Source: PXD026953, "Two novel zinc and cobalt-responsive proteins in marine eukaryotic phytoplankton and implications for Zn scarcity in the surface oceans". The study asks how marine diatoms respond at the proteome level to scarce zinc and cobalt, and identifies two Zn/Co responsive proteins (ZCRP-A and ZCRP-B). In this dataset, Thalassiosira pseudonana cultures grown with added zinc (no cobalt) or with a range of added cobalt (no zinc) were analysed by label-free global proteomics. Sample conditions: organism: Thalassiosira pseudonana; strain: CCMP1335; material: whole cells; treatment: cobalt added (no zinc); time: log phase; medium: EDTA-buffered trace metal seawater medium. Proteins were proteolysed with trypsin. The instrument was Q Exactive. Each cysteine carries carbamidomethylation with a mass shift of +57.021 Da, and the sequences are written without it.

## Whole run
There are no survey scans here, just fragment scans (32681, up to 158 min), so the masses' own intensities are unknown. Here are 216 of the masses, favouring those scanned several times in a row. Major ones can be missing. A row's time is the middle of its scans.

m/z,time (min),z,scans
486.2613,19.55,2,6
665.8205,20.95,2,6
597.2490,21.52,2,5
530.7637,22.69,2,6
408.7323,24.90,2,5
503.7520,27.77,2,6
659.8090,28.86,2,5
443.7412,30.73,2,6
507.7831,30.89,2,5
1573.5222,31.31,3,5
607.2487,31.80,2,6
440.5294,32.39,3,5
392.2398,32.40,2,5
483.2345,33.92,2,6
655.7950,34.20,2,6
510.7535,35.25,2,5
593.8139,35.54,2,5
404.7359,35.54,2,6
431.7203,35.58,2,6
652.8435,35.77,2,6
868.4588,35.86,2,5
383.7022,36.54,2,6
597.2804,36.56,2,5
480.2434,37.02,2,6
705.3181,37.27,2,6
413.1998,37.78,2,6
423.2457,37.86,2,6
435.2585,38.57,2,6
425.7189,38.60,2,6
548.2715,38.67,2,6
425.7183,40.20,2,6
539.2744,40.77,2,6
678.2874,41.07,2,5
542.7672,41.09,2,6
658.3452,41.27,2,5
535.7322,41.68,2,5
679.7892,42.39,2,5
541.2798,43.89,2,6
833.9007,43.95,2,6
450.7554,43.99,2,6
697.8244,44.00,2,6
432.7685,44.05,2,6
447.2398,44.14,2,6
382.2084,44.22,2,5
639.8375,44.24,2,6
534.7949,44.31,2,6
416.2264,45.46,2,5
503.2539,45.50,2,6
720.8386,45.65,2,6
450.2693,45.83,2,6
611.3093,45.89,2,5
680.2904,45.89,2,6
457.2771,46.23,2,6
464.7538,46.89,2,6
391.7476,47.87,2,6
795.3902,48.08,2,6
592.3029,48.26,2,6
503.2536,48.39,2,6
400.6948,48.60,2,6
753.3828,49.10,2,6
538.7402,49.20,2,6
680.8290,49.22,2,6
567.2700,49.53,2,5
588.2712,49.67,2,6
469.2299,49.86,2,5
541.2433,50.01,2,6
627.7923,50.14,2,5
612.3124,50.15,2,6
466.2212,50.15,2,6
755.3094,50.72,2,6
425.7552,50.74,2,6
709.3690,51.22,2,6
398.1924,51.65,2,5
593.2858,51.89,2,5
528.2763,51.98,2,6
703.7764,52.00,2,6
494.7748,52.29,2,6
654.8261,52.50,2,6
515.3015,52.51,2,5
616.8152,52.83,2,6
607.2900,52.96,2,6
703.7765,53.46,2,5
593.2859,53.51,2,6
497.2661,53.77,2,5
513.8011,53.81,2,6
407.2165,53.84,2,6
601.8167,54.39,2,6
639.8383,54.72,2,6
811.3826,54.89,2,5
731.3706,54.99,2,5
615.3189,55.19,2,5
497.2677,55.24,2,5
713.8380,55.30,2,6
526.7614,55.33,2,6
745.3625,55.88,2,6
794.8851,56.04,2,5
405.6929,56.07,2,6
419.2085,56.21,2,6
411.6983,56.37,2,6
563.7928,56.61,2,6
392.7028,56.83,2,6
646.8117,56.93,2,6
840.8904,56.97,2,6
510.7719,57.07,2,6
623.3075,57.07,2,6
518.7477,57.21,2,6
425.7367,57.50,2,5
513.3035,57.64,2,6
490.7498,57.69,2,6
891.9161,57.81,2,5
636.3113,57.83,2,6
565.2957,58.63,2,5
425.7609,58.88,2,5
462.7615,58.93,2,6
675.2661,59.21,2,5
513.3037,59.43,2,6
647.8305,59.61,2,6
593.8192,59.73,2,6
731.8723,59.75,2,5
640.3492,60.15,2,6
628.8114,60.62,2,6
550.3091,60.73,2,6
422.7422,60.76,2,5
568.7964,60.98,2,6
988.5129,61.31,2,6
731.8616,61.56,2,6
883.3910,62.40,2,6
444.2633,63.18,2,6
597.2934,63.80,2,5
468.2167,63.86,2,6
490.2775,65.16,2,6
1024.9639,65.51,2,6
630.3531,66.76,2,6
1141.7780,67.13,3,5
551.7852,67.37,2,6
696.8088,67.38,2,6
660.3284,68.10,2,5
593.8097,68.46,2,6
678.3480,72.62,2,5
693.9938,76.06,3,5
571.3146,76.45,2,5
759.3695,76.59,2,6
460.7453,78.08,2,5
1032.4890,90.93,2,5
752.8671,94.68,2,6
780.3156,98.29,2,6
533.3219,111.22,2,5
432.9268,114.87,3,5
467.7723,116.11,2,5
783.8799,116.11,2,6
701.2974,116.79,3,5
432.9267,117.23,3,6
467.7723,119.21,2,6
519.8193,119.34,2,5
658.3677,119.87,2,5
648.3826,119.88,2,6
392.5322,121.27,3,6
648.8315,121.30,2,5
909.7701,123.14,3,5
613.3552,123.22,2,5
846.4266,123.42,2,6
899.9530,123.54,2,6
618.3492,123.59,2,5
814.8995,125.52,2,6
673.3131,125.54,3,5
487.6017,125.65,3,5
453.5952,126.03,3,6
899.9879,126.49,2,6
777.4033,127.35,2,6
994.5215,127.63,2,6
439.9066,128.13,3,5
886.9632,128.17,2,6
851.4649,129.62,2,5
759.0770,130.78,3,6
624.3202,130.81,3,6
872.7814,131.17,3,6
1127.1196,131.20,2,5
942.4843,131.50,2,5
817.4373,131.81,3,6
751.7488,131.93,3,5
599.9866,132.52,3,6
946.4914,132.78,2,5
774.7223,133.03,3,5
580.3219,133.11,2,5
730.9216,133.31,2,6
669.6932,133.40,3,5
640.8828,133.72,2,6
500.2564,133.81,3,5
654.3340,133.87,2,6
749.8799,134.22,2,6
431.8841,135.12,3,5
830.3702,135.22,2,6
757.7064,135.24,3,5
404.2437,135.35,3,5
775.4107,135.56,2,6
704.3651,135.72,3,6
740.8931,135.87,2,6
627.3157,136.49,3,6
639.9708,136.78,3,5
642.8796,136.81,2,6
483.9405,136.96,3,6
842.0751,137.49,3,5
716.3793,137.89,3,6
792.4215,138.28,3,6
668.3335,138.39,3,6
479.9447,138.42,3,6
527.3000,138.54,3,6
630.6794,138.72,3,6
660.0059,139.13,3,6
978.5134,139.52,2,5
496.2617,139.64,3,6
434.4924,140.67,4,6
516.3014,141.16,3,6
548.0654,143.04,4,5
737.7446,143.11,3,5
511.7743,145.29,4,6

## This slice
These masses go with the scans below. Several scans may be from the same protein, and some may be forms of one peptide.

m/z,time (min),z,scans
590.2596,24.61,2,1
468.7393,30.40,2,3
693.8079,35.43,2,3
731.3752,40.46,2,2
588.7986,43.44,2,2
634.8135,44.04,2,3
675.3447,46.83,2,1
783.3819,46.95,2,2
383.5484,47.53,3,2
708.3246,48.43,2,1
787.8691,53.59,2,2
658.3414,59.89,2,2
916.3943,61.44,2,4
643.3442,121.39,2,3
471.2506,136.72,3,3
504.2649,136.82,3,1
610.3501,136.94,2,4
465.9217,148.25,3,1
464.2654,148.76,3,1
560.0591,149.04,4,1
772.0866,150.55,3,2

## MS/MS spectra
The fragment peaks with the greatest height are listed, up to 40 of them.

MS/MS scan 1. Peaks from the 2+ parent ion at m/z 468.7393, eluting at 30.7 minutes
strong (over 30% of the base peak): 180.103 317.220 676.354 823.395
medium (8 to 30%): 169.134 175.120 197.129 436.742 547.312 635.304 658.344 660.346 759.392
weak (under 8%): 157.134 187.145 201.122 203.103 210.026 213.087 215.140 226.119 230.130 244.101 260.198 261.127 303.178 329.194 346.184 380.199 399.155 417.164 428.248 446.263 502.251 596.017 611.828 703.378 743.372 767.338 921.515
Candidate sequences:
#1 LM[Oxidation]ETEGLK	very high, 99%
Protein: Sugar phosphate transporter domain-containing protein (THAPSDRAFT_bd1154, B8LE40, Thalassiosira pseudonana)
Annotated peaks:
197.129	b2-CH4SO
260.198	y2
261.127	b2
317.220	y3
417.164	internal-ETEG
428.248	y4-H2O
436.742	p-CH4SO^2
446.263	y4
547.312	y5
658.344	y6-H2O
676.354	y6
759.392	y7-CH4SO
823.395	y7

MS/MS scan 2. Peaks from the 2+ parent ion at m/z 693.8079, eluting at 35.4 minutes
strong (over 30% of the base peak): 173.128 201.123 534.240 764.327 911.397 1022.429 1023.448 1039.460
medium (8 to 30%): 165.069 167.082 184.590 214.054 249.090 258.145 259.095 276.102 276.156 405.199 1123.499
Candidate sequences:
#1 VTM[Oxidation]QFTEEEEK	very high, 99%
Protein: ABC cassette-containing protein (THAPSDRAFT_262083, B8C1A4, Thalassiosira pseudonana)
Annotated peaks:
173.128	a2
201.123	b2
249.090	internal-TM[Oxidation]
258.145	y2-H2O
259.095	internal-EE
276.102	internal-M[Oxidation]Q
276.156	y2
405.199	y3
534.240	y4
764.327	y6
911.397	y7
1022.429	y8-NH3
1039.460	y8

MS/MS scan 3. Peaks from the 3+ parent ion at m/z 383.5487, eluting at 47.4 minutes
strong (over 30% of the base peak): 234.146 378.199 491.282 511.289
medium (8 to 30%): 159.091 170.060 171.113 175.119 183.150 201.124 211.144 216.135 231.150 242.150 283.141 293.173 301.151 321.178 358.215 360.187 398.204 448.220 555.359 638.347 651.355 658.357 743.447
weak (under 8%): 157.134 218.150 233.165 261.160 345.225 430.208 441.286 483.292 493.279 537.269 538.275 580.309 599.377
Candidate sequences:
#1 DGKPIFLGSSK	very high, 99%
Protein: RL24, ribosomal protein 24 60S large ribosomal subunit (RL24, B8BXX5, Thalassiosira pseudonana)
Annotated peaks:
171.113	internal-LG
183.150	internal-PI-CO
211.144	internal-PI
216.135	y2-H2O
233.165	internal-IF-CO
234.146	y2
261.160	internal-IF
283.141	b3-H2O
301.151	b3
321.178	y3
358.215	internal-PIF
360.187	y4-H2O
378.199	y4
398.204	b4
483.292	a5
491.282	y5
493.279	b5-H2O
511.289	b5
638.347	y6
658.357	b6

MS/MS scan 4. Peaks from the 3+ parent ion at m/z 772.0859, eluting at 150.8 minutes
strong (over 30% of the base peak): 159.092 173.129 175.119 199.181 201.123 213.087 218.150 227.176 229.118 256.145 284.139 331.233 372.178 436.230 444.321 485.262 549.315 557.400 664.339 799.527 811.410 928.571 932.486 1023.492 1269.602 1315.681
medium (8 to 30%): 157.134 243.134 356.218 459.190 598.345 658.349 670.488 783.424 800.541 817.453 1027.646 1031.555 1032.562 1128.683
Candidate sequences:
#1 IANHIDFPDYTVEELLIIAK	very high, 99%
Protein: Rubisco expression protein (cbbX, A0T0U6, Thalassiosira pseudonana)
Annotated peaks:
157.134	a2
199.181	internal-LL-CO
201.123	y2-NH3
213.087	internal-PD
218.150	y2
227.176	internal-LL
229.118	internal-ID
243.134	internal-EL
331.233	y3
356.218	internal-ELL
372.178	internal-EEL
436.230	b4
444.321	y4
485.262	internal-EELL
549.315	b5
557.400	y5
664.339	b6
670.488	y6
799.527	y7
811.410	b7
928.571	y8
1023.492	b9
1027.646	y9
1128.683	y10
1269.602	b11-H2O

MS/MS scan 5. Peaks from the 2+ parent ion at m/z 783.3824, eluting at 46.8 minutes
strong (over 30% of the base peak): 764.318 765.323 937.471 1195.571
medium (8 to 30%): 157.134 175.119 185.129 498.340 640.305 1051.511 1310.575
Candidate sequences:
#1 LAADGSNPSLSSYQR	very high, 99%
Protein: Alpha subunit of tetrameric clathrin adaptor complex AP1 (APA1, B8CBB0, Thalassiosira pseudonana)
Annotated peaks:
157.134	a2
175.119	y1
185.129	b2
640.305	y5
937.471	y8
1051.511	y9
1195.571	y11

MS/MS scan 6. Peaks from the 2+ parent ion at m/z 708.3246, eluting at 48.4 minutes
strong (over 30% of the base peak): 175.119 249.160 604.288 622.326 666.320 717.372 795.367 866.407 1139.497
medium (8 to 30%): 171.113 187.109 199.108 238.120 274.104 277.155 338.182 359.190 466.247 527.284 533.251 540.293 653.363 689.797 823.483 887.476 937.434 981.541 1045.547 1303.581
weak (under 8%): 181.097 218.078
Candidate sequences:
#1 LYSDAAEAEQYR	very high, 99%
Protein: Uncharacterized protein (THAPSDRAFT_4168, B8C144, Thalassiosira pseudonana)
Annotated peaks:
175.119	y1
249.160	a2
274.104	internal-SDA
277.155	b2
338.182	y2
466.247	y3
666.320	y5
795.367	y6
866.407	y7
937.434	y8
1139.497	y10

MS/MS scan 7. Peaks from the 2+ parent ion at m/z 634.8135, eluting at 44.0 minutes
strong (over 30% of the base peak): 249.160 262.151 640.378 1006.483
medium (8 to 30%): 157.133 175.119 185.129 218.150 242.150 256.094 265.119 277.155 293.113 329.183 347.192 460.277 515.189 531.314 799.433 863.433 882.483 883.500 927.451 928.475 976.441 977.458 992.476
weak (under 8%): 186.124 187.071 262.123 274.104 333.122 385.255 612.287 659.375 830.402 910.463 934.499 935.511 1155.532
Candidate sequences:
#1 LYEGM[Oxidation]QALEAK	very high, 99%
Protein: Uncharacterized protein (THAPSDRAFT_32459, B8BVQ1, Thalassiosira pseudonana)
Annotated peaks:
218.150	y2
249.160	a2
277.155	b2
329.183	y3-H2O
333.122	internal-GM[Oxidation]Q
347.192	y3
460.277	y4
531.314	y5
659.375	y6
799.433	y8-CH4SO
863.433	y8
928.475	y9-CH4SO
992.476	y9
1155.532	y10

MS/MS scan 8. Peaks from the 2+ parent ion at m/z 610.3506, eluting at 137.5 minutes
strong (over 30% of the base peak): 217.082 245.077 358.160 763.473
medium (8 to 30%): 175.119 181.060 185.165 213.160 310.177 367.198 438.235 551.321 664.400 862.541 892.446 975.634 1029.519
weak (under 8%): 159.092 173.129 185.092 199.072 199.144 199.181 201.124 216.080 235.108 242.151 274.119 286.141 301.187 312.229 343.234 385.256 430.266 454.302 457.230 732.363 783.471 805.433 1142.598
Candidate sequences:
#1 DELVVILAGYK	very high, 99%
Protein: Rubisco expression protein (cbbX, A0T0U6, Thalassiosira pseudonana)
Annotated peaks:
185.165	internal-LV-CO
199.144	internal-VV
213.160	internal-LV
217.082	a2
242.151	internal-LAG
245.077	b2
310.177	y2
312.229	internal-LVV
358.160	b3
367.198	y3
438.235	y4
457.230	b4
551.321	y5
664.400	y6
763.473	y7
862.541	y8
975.634	y9

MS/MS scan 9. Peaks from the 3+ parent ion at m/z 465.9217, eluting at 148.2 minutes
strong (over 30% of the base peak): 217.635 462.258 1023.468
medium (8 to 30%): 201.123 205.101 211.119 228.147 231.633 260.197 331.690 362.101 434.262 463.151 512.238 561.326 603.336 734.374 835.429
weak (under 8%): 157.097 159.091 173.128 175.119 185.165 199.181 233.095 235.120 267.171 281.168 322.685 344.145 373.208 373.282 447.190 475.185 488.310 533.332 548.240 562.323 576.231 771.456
Candidate sequences:
#1 ARPHVTMDDIIK	high, 90%
Protein: Sugar phosphate transporter domain-containing protein (THAPSDRAFT_bd1154, B8LE40, Thalassiosira pseudonana)
Annotated peaks:
173.128	internal-VT-CO
201.123	internal-VT
205.101	internal-TM-CO
211.119	b2-NH3
228.147	b2
231.633	b4^2
233.095	internal-TM
235.120	internal-PH
260.197	y2
281.168	b5^2
322.685	b6-H2O^2
331.690	b6^2
344.145	internal-DDI
362.101	internal-MDD
373.282	y3
434.262	a4
447.190	internal-VTMD
462.258	b4
463.151	internal-TMDD
475.185	internal-MDDI
488.310	y4
512.238	b9^2
533.332	a5
561.326	b5
603.336	y5
734.374	y6
835.429	y7
1023.468	b9

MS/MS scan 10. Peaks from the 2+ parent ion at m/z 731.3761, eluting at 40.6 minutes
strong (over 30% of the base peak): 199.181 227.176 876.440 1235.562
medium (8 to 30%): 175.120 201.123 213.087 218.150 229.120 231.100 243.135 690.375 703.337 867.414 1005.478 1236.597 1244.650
Candidate sequences:
#1 LLETEGENSATVAK	high, 90%
Protein: Alpha subunit of tetrameric clathrin adaptor complex AP1 (APA1, B8CBB0, Thalassiosira pseudonana)
Annotated peaks:
199.181	a2
201.123	y2-NH3
218.150	y2
227.176	b2
243.135	internal-LE
690.375	y7
876.440	y9
1005.478	y10
1235.562	y12

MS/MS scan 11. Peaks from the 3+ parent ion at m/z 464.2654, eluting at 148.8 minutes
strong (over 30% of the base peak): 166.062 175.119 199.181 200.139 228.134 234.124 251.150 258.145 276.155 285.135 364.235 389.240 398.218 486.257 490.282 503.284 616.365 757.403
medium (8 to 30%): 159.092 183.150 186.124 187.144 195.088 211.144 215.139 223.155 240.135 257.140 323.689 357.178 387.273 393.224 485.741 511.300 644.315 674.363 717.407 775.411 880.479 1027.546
Candidate sequences:
#1 ILHFYTLNLEK	high, 95%
#2 IHLFYTLNLEK	very low, 5%
The order of two neighbouring residues is in doubt.
Protein: Methylenetetrahydrofolate reductase (THAPSDRAFT_27273, B8BVS6, Thalassiosira pseudonana)
Annotated peaks for the first candidate:
187.144	internal-TL-CO
199.181	a2
200.139	internal-LN-CO
215.139	internal-TL
223.155	internal-LH-CO
228.134	internal-LN
251.150	internal-LH
257.140	internal-HF-CO
258.145	y2-H2O
276.155	y2
285.135	internal-HF
357.178	internal-NLE
364.235	b3
389.240	y3
398.218	internal-LHF
486.257	y4-NH3
503.284	y4
511.300	b4
616.365	y5
674.363	b5
717.407	y6
757.403	b6-H2O
775.411	b6
880.479	y7
1027.546	y8

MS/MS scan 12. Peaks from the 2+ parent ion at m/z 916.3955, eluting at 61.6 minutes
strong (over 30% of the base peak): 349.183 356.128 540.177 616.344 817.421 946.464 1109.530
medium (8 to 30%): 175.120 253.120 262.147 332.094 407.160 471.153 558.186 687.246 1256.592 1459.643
Candidate sequences:
#1 EPM[Oxidation]DSFYESNPGLSSR	very high, 99%
Protein: Rubisco expression protein (cbbX, A0T0U6, Thalassiosira pseudonana)
Annotated peaks:
175.120	y1
262.147	y2
349.183	y3
356.128	b3-H2O
471.153	b4-H2O
558.186	b5-H2O
616.344	y6
817.421	y8
946.464	y9
1109.530	y10
1256.592	y11

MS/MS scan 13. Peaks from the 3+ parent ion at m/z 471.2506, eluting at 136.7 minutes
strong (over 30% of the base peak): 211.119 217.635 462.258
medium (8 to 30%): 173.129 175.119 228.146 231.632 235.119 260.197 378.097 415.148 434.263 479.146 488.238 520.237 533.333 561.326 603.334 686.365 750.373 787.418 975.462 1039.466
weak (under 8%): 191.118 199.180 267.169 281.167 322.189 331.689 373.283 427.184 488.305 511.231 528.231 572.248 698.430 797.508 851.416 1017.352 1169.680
Compared with scan 9, this peptide measures about 15.99 Da heavier. Shared peaks include that scan's b4^2, b5, b5^2, b6^2, y2, y3, y4 and y5. Moved by the same mass, divided by the ion's charge: scan 9's b9 to 1039.466, b9^2 to 520.237, y6 to 750.373, y7 to 851.416.
Candidate sequences:
#1 ARPHVTM[Oxidation]DDIIK	very high, 99%
Protein: Sugar phosphate transporter domain-containing protein (THAPSDRAFT_bd1154, B8LE40, Thalassiosira pseudonana)
Annotated peaks:
211.119	b2-NH3
228.146	b2
231.632	b4^2
235.119	internal-PH
260.197	y2
281.167	b5^2
331.689	b6^2
373.283	y3
378.097	internal-M[Oxidation]DD
434.263	a4
462.258	b4
479.146	internal-TM[Oxidation]DD
488.305	y4
511.231	b9-H2O^2
520.237	b9^2
533.333	a5
561.326	b5
603.334	y5
750.373	y6
787.418	y7-CH4SO
851.416	y7
975.462	b9-CH4SO
1039.466	b9

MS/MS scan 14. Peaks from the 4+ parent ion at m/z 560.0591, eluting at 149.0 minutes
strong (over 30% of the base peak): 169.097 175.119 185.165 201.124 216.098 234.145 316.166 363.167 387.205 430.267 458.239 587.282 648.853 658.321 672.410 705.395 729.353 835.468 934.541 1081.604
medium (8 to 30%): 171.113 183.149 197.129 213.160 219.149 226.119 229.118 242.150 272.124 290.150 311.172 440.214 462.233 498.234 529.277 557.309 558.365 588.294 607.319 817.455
Candidate sequences:
#1 AAEPAFAAVLSQFVYNKPVSK	high, 90%
Protein: Sugar phosphate transporter domain-containing protein (THAPSDRAFT_bd1154, B8LE40, Thalassiosira pseudonana)
Annotated peaks:
169.097	internal-PA
171.113	internal-AV
185.165	internal-VL-CO
197.129	internal-PV
201.124	internal-LS
213.160	internal-VL
216.098	internal-SQ
234.145	y2
242.150	internal-AAV
272.124	b3
290.150	internal-AFA
316.166	internal-PAF
363.167	internal-SQF
387.205	internal-PAFA
430.267	y4
440.214	b5
458.239	internal-PAFAA
462.233	internal-SQFV
557.309	internal-PAFAAV
558.365	y5
587.282	b6
648.853	y11^2
658.321	b7
672.410	y6
705.395	y12^2
729.353	b8
817.455	y7-H2O
835.468	y7
934.541	y8
1081.604	y9

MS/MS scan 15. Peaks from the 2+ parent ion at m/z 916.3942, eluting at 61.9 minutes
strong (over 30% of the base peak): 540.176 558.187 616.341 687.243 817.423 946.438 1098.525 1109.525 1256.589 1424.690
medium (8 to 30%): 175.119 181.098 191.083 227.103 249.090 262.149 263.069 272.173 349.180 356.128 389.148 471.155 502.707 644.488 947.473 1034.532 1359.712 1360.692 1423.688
The same precursor as scan 12 and at about the same time. Recurring here: that scan's y1, y2, y3, y6, y8, y10 and y11.
Candidate sequences:
#1 EPM[Oxidation]DSFYESNPGLSSR	very high, 99%
Protein: Rubisco expression protein (cbbX, A0T0U6, Thalassiosira pseudonana)
Annotated peaks:
175.119	y1
227.103	b2
262.149	y2
263.069	internal-M[Oxidation]D
349.180	y3
356.128	b3-H2O
471.155	b4-H2O
558.187	b5-H2O
616.341	y6
817.423	y8
1109.525	y10
1256.589	y11

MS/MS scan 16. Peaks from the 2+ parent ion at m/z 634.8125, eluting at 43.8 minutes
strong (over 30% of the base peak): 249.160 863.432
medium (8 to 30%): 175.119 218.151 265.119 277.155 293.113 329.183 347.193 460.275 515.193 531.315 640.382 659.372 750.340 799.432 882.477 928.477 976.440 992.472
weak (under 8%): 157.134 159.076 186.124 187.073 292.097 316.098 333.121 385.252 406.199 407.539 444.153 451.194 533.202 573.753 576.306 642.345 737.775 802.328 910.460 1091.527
Same precursor as scan 7 and at about the same time. The peaks in common include that scan's b2, y2, y3, y4, y5, y6, y8 and y9.
Candidate sequences:
#1 LYEGM[Oxidation]QALEAK	very high, 99%
Protein: Uncharacterized protein (THAPSDRAFT_32459, B8BVQ1, Thalassiosira pseudonana)
Annotated peaks:
159.076	internal-EG-CO
187.073	internal-EG
218.151	y2
249.160	a2
265.119	internal-YE-CO
277.155	b2
293.113	internal-YE
329.183	y3-H2O
333.121	internal-GM[Oxidation]Q
347.193	y3
406.199	b3
460.275	y4
531.315	y5
642.345	y6-NH3
659.372	y6
799.432	y8-CH4SO
863.432	y8
928.477	y9-CH4SO
992.472	y9

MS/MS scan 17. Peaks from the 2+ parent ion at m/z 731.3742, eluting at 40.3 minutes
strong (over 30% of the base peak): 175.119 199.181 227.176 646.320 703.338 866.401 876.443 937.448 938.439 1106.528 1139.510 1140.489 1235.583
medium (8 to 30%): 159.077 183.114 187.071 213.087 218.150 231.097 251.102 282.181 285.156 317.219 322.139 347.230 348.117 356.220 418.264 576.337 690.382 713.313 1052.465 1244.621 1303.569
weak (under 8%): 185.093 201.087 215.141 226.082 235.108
Same precursor as scan 10 and at about the same time. Recurring here: scan 10's b2, y2, y7, y9 and y12.
Candidate sequences:
#1 LLETEGENSATVAK	very high, 99%
Protein: Alpha subunit of tetrameric clathrin adaptor complex AP1 (APA1, B8CBB0, Thalassiosira pseudonana)
Annotated peaks:
159.077	internal-SA
187.071	internal-EG
199.181	a2
213.087	internal-ET-H2O
218.150	y2
227.176	b2
231.097	internal-ET
317.219	y3
356.220	b3
418.264	y4
576.337	y6
690.382	y7
876.443	y9
1106.528	y11
1235.583	y12
1244.621	b12

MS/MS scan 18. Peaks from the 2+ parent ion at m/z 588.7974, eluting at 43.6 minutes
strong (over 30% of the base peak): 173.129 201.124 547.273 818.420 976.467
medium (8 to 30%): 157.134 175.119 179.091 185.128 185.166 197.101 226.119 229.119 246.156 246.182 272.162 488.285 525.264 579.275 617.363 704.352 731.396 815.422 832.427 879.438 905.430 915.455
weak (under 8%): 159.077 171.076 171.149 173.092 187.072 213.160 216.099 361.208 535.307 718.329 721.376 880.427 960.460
Candidate sequences:
#1 DLEPGETSLSK picked at isotope +1	moderate, 65%
#2 anything else	very low, 35%
Protein: Methyltransferase type 11 domain-containing protein (THAPSDRAFT_23931, B8C7V7, Thalassiosira pseudonana), if the peptide is right
Annotated peaks:
201.124	a2
229.119	b2
535.307	y5
704.352	y7-NH3
721.376	y7
818.420	y8

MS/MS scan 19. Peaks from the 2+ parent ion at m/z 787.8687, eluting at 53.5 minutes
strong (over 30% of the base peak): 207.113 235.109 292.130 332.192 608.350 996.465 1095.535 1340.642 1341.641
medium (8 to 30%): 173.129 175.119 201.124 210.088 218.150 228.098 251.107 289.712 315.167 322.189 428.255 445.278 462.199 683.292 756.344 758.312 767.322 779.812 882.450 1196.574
Candidate sequences:
#1 YAGSTVDSGEYLNAK	very high, 99%
Protein: ABC cassette-containing protein (THAPSDRAFT_262083, B8C1A4, Thalassiosira pseudonana)
Annotated peaks:
201.124	y2-NH3
207.113	a2
218.150	y2
235.109	b2
292.130	b3
315.167	y3-NH3
332.192	y3
428.255	y4-NH3
445.278	y4
462.199	b5-H2O
996.465	y9
1095.535	y10
1196.574	y11
1340.642	y13
1341.641	y13 isotope

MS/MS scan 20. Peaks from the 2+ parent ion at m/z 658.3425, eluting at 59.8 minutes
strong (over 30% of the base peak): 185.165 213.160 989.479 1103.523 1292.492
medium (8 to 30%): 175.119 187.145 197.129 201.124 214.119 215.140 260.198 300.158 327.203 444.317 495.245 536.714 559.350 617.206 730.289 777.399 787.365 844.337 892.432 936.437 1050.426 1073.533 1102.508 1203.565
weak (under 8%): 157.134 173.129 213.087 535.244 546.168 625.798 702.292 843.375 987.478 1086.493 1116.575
Candidate sequences: unknown

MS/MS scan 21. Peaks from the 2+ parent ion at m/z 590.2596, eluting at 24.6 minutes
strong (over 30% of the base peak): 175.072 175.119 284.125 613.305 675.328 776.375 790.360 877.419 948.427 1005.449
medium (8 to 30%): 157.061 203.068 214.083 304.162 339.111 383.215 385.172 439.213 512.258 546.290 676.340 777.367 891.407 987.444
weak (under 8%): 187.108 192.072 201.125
Candidate sequences:
#1 SSGGTDEELER	very high, 99%
Protein: Uncharacterized protein (THAPSDRAFT_32459, B8BVQ1, Thalassiosira pseudonana)
Annotated peaks:
157.061	b2-H2O
175.072	b2
175.119	y1
214.083	b3-H2O
304.162	y2
546.290	y4
675.328	y5
790.360	y6
891.407	y7
948.427	y8
987.444	y9-H2O
1005.449	y9
Likely also present: DSVTYTEHAR, charge 2, m/z 589.78; its peaks: b2 203.068, y3 383.215, y4 512.258, y5 613.305, y6 776.375, y7 877.419

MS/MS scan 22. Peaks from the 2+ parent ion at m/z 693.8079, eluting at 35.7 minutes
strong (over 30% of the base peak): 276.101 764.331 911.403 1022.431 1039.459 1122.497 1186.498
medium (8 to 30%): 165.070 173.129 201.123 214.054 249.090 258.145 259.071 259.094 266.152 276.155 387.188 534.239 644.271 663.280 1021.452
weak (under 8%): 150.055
Same precursor as scan 2 and at about the same time. Recurring here: that scan's b2, y2, y4, y6, y7 and y8.
Candidate sequences:
#1 VTM[Oxidation]QFTEEEEK	very high, 99%
Protein: ABC cassette-containing protein (THAPSDRAFT_262083, B8C1A4, Thalassiosira pseudonana)
Annotated peaks:
173.129	a2
201.123	b2
249.090	internal-TM[Oxidation]
258.145	y2-H2O
259.094	internal-EE
276.101	internal-M[Oxidation]Q
276.155	y2
387.188	y3-H2O
534.239	y4
644.271	y10^2
663.280	y5
764.331	y6
911.403	y7
1021.452	y8-H2O
1022.431	y8-NH3
1039.459	y8
1122.497	y9-CH4SO
1186.498	y9

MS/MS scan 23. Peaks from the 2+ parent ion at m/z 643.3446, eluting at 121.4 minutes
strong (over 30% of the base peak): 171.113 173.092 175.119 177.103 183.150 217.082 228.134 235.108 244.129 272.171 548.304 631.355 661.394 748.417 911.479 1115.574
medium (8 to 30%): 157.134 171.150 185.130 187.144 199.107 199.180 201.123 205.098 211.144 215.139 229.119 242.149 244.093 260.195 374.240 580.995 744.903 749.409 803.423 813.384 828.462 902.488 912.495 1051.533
Candidate sequences:
#1 GIGFYSLSSGGIK	very high, 99%
Protein: Uncharacterized protein (THAPSDRAFT_6580, B8C4Q7, Thalassiosira pseudonana)
Annotated peaks:
171.113	b2
228.134	b3
260.195	y2
374.240	y4
548.304	y6
661.394	y7
748.417	y8
911.479	y9
1115.574	y11

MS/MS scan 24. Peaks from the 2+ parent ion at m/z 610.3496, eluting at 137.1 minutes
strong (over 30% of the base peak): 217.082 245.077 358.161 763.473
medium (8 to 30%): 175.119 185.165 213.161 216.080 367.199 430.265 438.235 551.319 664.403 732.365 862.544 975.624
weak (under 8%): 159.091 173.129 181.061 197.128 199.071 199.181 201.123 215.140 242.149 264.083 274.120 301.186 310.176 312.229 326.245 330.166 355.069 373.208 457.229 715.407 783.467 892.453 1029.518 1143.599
Same precursor as scan 8 and at about the same time. Shared peaks include scan 8's y2, y3, y4, y5, y6, y7, y8 and y9.
Candidate sequences:
#1 DELVVILAGYK	very high, 99%
Protein: Rubisco expression protein (cbbX, A0T0U6, Thalassiosira pseudonana)
Annotated peaks:
185.165	internal-LV-CO
213.161	internal-LV
217.082	a2
242.149	internal-LAG
245.077	b2
310.176	y2
312.229	internal-LVV
326.245	internal-VIL
330.166	a3
358.161	b3
367.199	y3
438.235	y4
457.229	b4
551.319	y5
664.403	y6
763.473	y7
862.544	y8
975.624	y9

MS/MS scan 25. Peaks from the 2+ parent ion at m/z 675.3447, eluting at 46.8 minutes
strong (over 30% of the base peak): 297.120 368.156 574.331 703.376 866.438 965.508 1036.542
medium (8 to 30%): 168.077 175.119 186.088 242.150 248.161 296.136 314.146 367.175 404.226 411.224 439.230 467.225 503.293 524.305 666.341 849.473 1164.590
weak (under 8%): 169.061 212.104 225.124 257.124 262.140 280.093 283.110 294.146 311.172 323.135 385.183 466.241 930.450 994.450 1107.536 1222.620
Candidate sequences:
#1 LQIDM[Oxidation]QATAVDK picked at isotope +1	moderate, 70%
#2 anything else	very low, 30%
Protein: Uncharacterized protein (THAPSDRAFT_32459, B8BVQ1, Thalassiosira pseudonana), if the peptide is right
Annotated peaks:
225.124	b2-NH3
242.150	b2
262.140	y2
666.341	p-NH3^2
930.450	y9-CH4SO
994.450	y9
1107.536	y10

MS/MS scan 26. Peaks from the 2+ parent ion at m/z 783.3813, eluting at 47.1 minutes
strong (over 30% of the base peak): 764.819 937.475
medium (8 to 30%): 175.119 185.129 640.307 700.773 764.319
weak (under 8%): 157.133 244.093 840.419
The same precursor as scan 5 and at about the same time. Shared peaks include scan 5's b2, y1, y5 and y8.
Candidate sequences:
#1 LAADGSNPSLSSYQR	high, 90%
Protein: Alpha subunit of tetrameric clathrin adaptor complex AP1 (APA1, B8CBB0, Thalassiosira pseudonana)
Annotated peaks:
157.133	a2
175.119	y1
185.129	b2
244.093	internal-ADG
640.307	y5
840.419	y7
937.475	y8

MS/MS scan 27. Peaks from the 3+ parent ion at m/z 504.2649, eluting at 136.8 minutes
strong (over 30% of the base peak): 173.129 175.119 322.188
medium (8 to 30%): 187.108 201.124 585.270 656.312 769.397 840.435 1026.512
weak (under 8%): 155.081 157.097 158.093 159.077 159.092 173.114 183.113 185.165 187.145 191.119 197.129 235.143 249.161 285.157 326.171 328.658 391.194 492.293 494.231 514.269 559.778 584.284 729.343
Candidate sequences:
#1 SIGVQWALAGHSER	very high, 99%
Protein: Triosephosphate isomerase (TPI1, B8C5E1, Thalassiosira pseudonana)
Annotated peaks:
157.097	internal-GV
158.093	y1-NH3
159.092	imm W
173.129	a2
175.119	y1
183.113	b2-H2O
201.124	b2
285.157	internal-GVQ
328.658	y6^2
391.194	y3
585.270	y5
656.312	y6
769.397	y7
840.435	y8
1026.512	y9

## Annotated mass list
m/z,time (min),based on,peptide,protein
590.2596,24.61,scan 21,SSGGTDEELER,Uncharacterized protein (B8BVQ1)
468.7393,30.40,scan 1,LM[Oxidation]ETEGLK,Sugar phosphate transporter domain-containing protein (B8LE40)
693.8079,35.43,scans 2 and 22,VTM[Oxidation]QFTEEEEK,ABC cassette-containing protein (B8C1A4)
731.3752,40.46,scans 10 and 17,LLETEGENSATVAK,APA1
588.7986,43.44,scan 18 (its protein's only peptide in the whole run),DLEPGETSLSK picked at isotope +1 (uncertain),"Methyltransferase type 11 domain-containing protein (B8C7V7), if the peptide is right (rests on one peptide)"
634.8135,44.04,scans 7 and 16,LYEGM[Oxidation]QALEAK,Uncharacterized protein (B8BVQ1)
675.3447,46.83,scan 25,LQIDM[Oxidation]QATAVDK picked at isotope +1 (uncertain),"Uncharacterized protein (B8BVQ1), if the peptide is right"
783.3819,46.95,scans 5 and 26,LAADGSNPSLSSYQR,APA1
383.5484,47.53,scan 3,DGKPIFLGSSK,RL24
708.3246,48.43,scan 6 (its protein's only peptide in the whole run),LYSDAAEAEQYR,Uncharacterized protein (B8C144) (rests on one peptide)
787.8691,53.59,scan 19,YAGSTVDSGEYLNAK,ABC cassette-containing protein (B8C1A4)
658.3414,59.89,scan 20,unknown,-
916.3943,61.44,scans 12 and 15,EPM[Oxidation]DSFYESNPGLSSR,cbbX
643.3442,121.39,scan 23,GIGFYSLSSGGIK,Uncharacterized protein (B8C4Q7)
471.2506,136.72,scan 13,ARPHVTM[Oxidation]DDIIK,Sugar phosphate transporter domain-containing protein (B8LE40)
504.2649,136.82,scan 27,SIGVQWALAGHSER,TPI1
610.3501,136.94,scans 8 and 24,DELVVILAGYK,cbbX
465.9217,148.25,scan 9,ARPHVTMDDIIK,Sugar phosphate transporter domain-containing protein (B8LE40)
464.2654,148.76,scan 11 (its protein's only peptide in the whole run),ILHFYTLNLEK,Methylenetetrahydrofolate reductase (B8BVS6) (rests on one peptide)
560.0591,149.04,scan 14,AAEPAFAAVLSQFVYNKPVSK,Sugar phosphate transporter domain-containing protein (B8LE40)
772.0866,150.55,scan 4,IANHIDFPDYTVEELLIIAK,cbbX

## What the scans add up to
- Scans 1, 9, 13 and 14: 3 peptides of Sugar phosphate transporter domain-containing protein (THAPSDRAFT_bd1154, B8LE40, Thalassiosira pseudonana). These scans cover residues 91-102, 134-154 and 202-209 of its 339 residues.
- Scans 2, 19 and 22: 2 peptides of ABC cassette-containing protein (THAPSDRAFT_262083, B8C1A4, Thalassiosira pseudonana). These scans cover residues 676-686 and 720-734 of its 935 residues.
- Scans 4, 8, 12, 15 and 24: 3 peptides of Rubisco expression protein (cbbX, A0T0U6, Thalassiosira pseudonana). These scans cover residues 161-207 of its 287 residues.
- Scans 5, 10, 17 and 26: 2 peptides of Alpha subunit of tetrameric clathrin adaptor complex AP1 (APA1, B8CBB0, Thalassiosira pseudonana). These scans cover residues 41-55 and 627-640 of its 927 residues.
- Scans 7, 16 and 21: 2 peptides of Uncharacterized protein (THAPSDRAFT_32459, B8BVQ1, Thalassiosira pseudonana). These scans cover residues 118-128 and 237-247 of its 254 residues. Scan 25 may belong here too.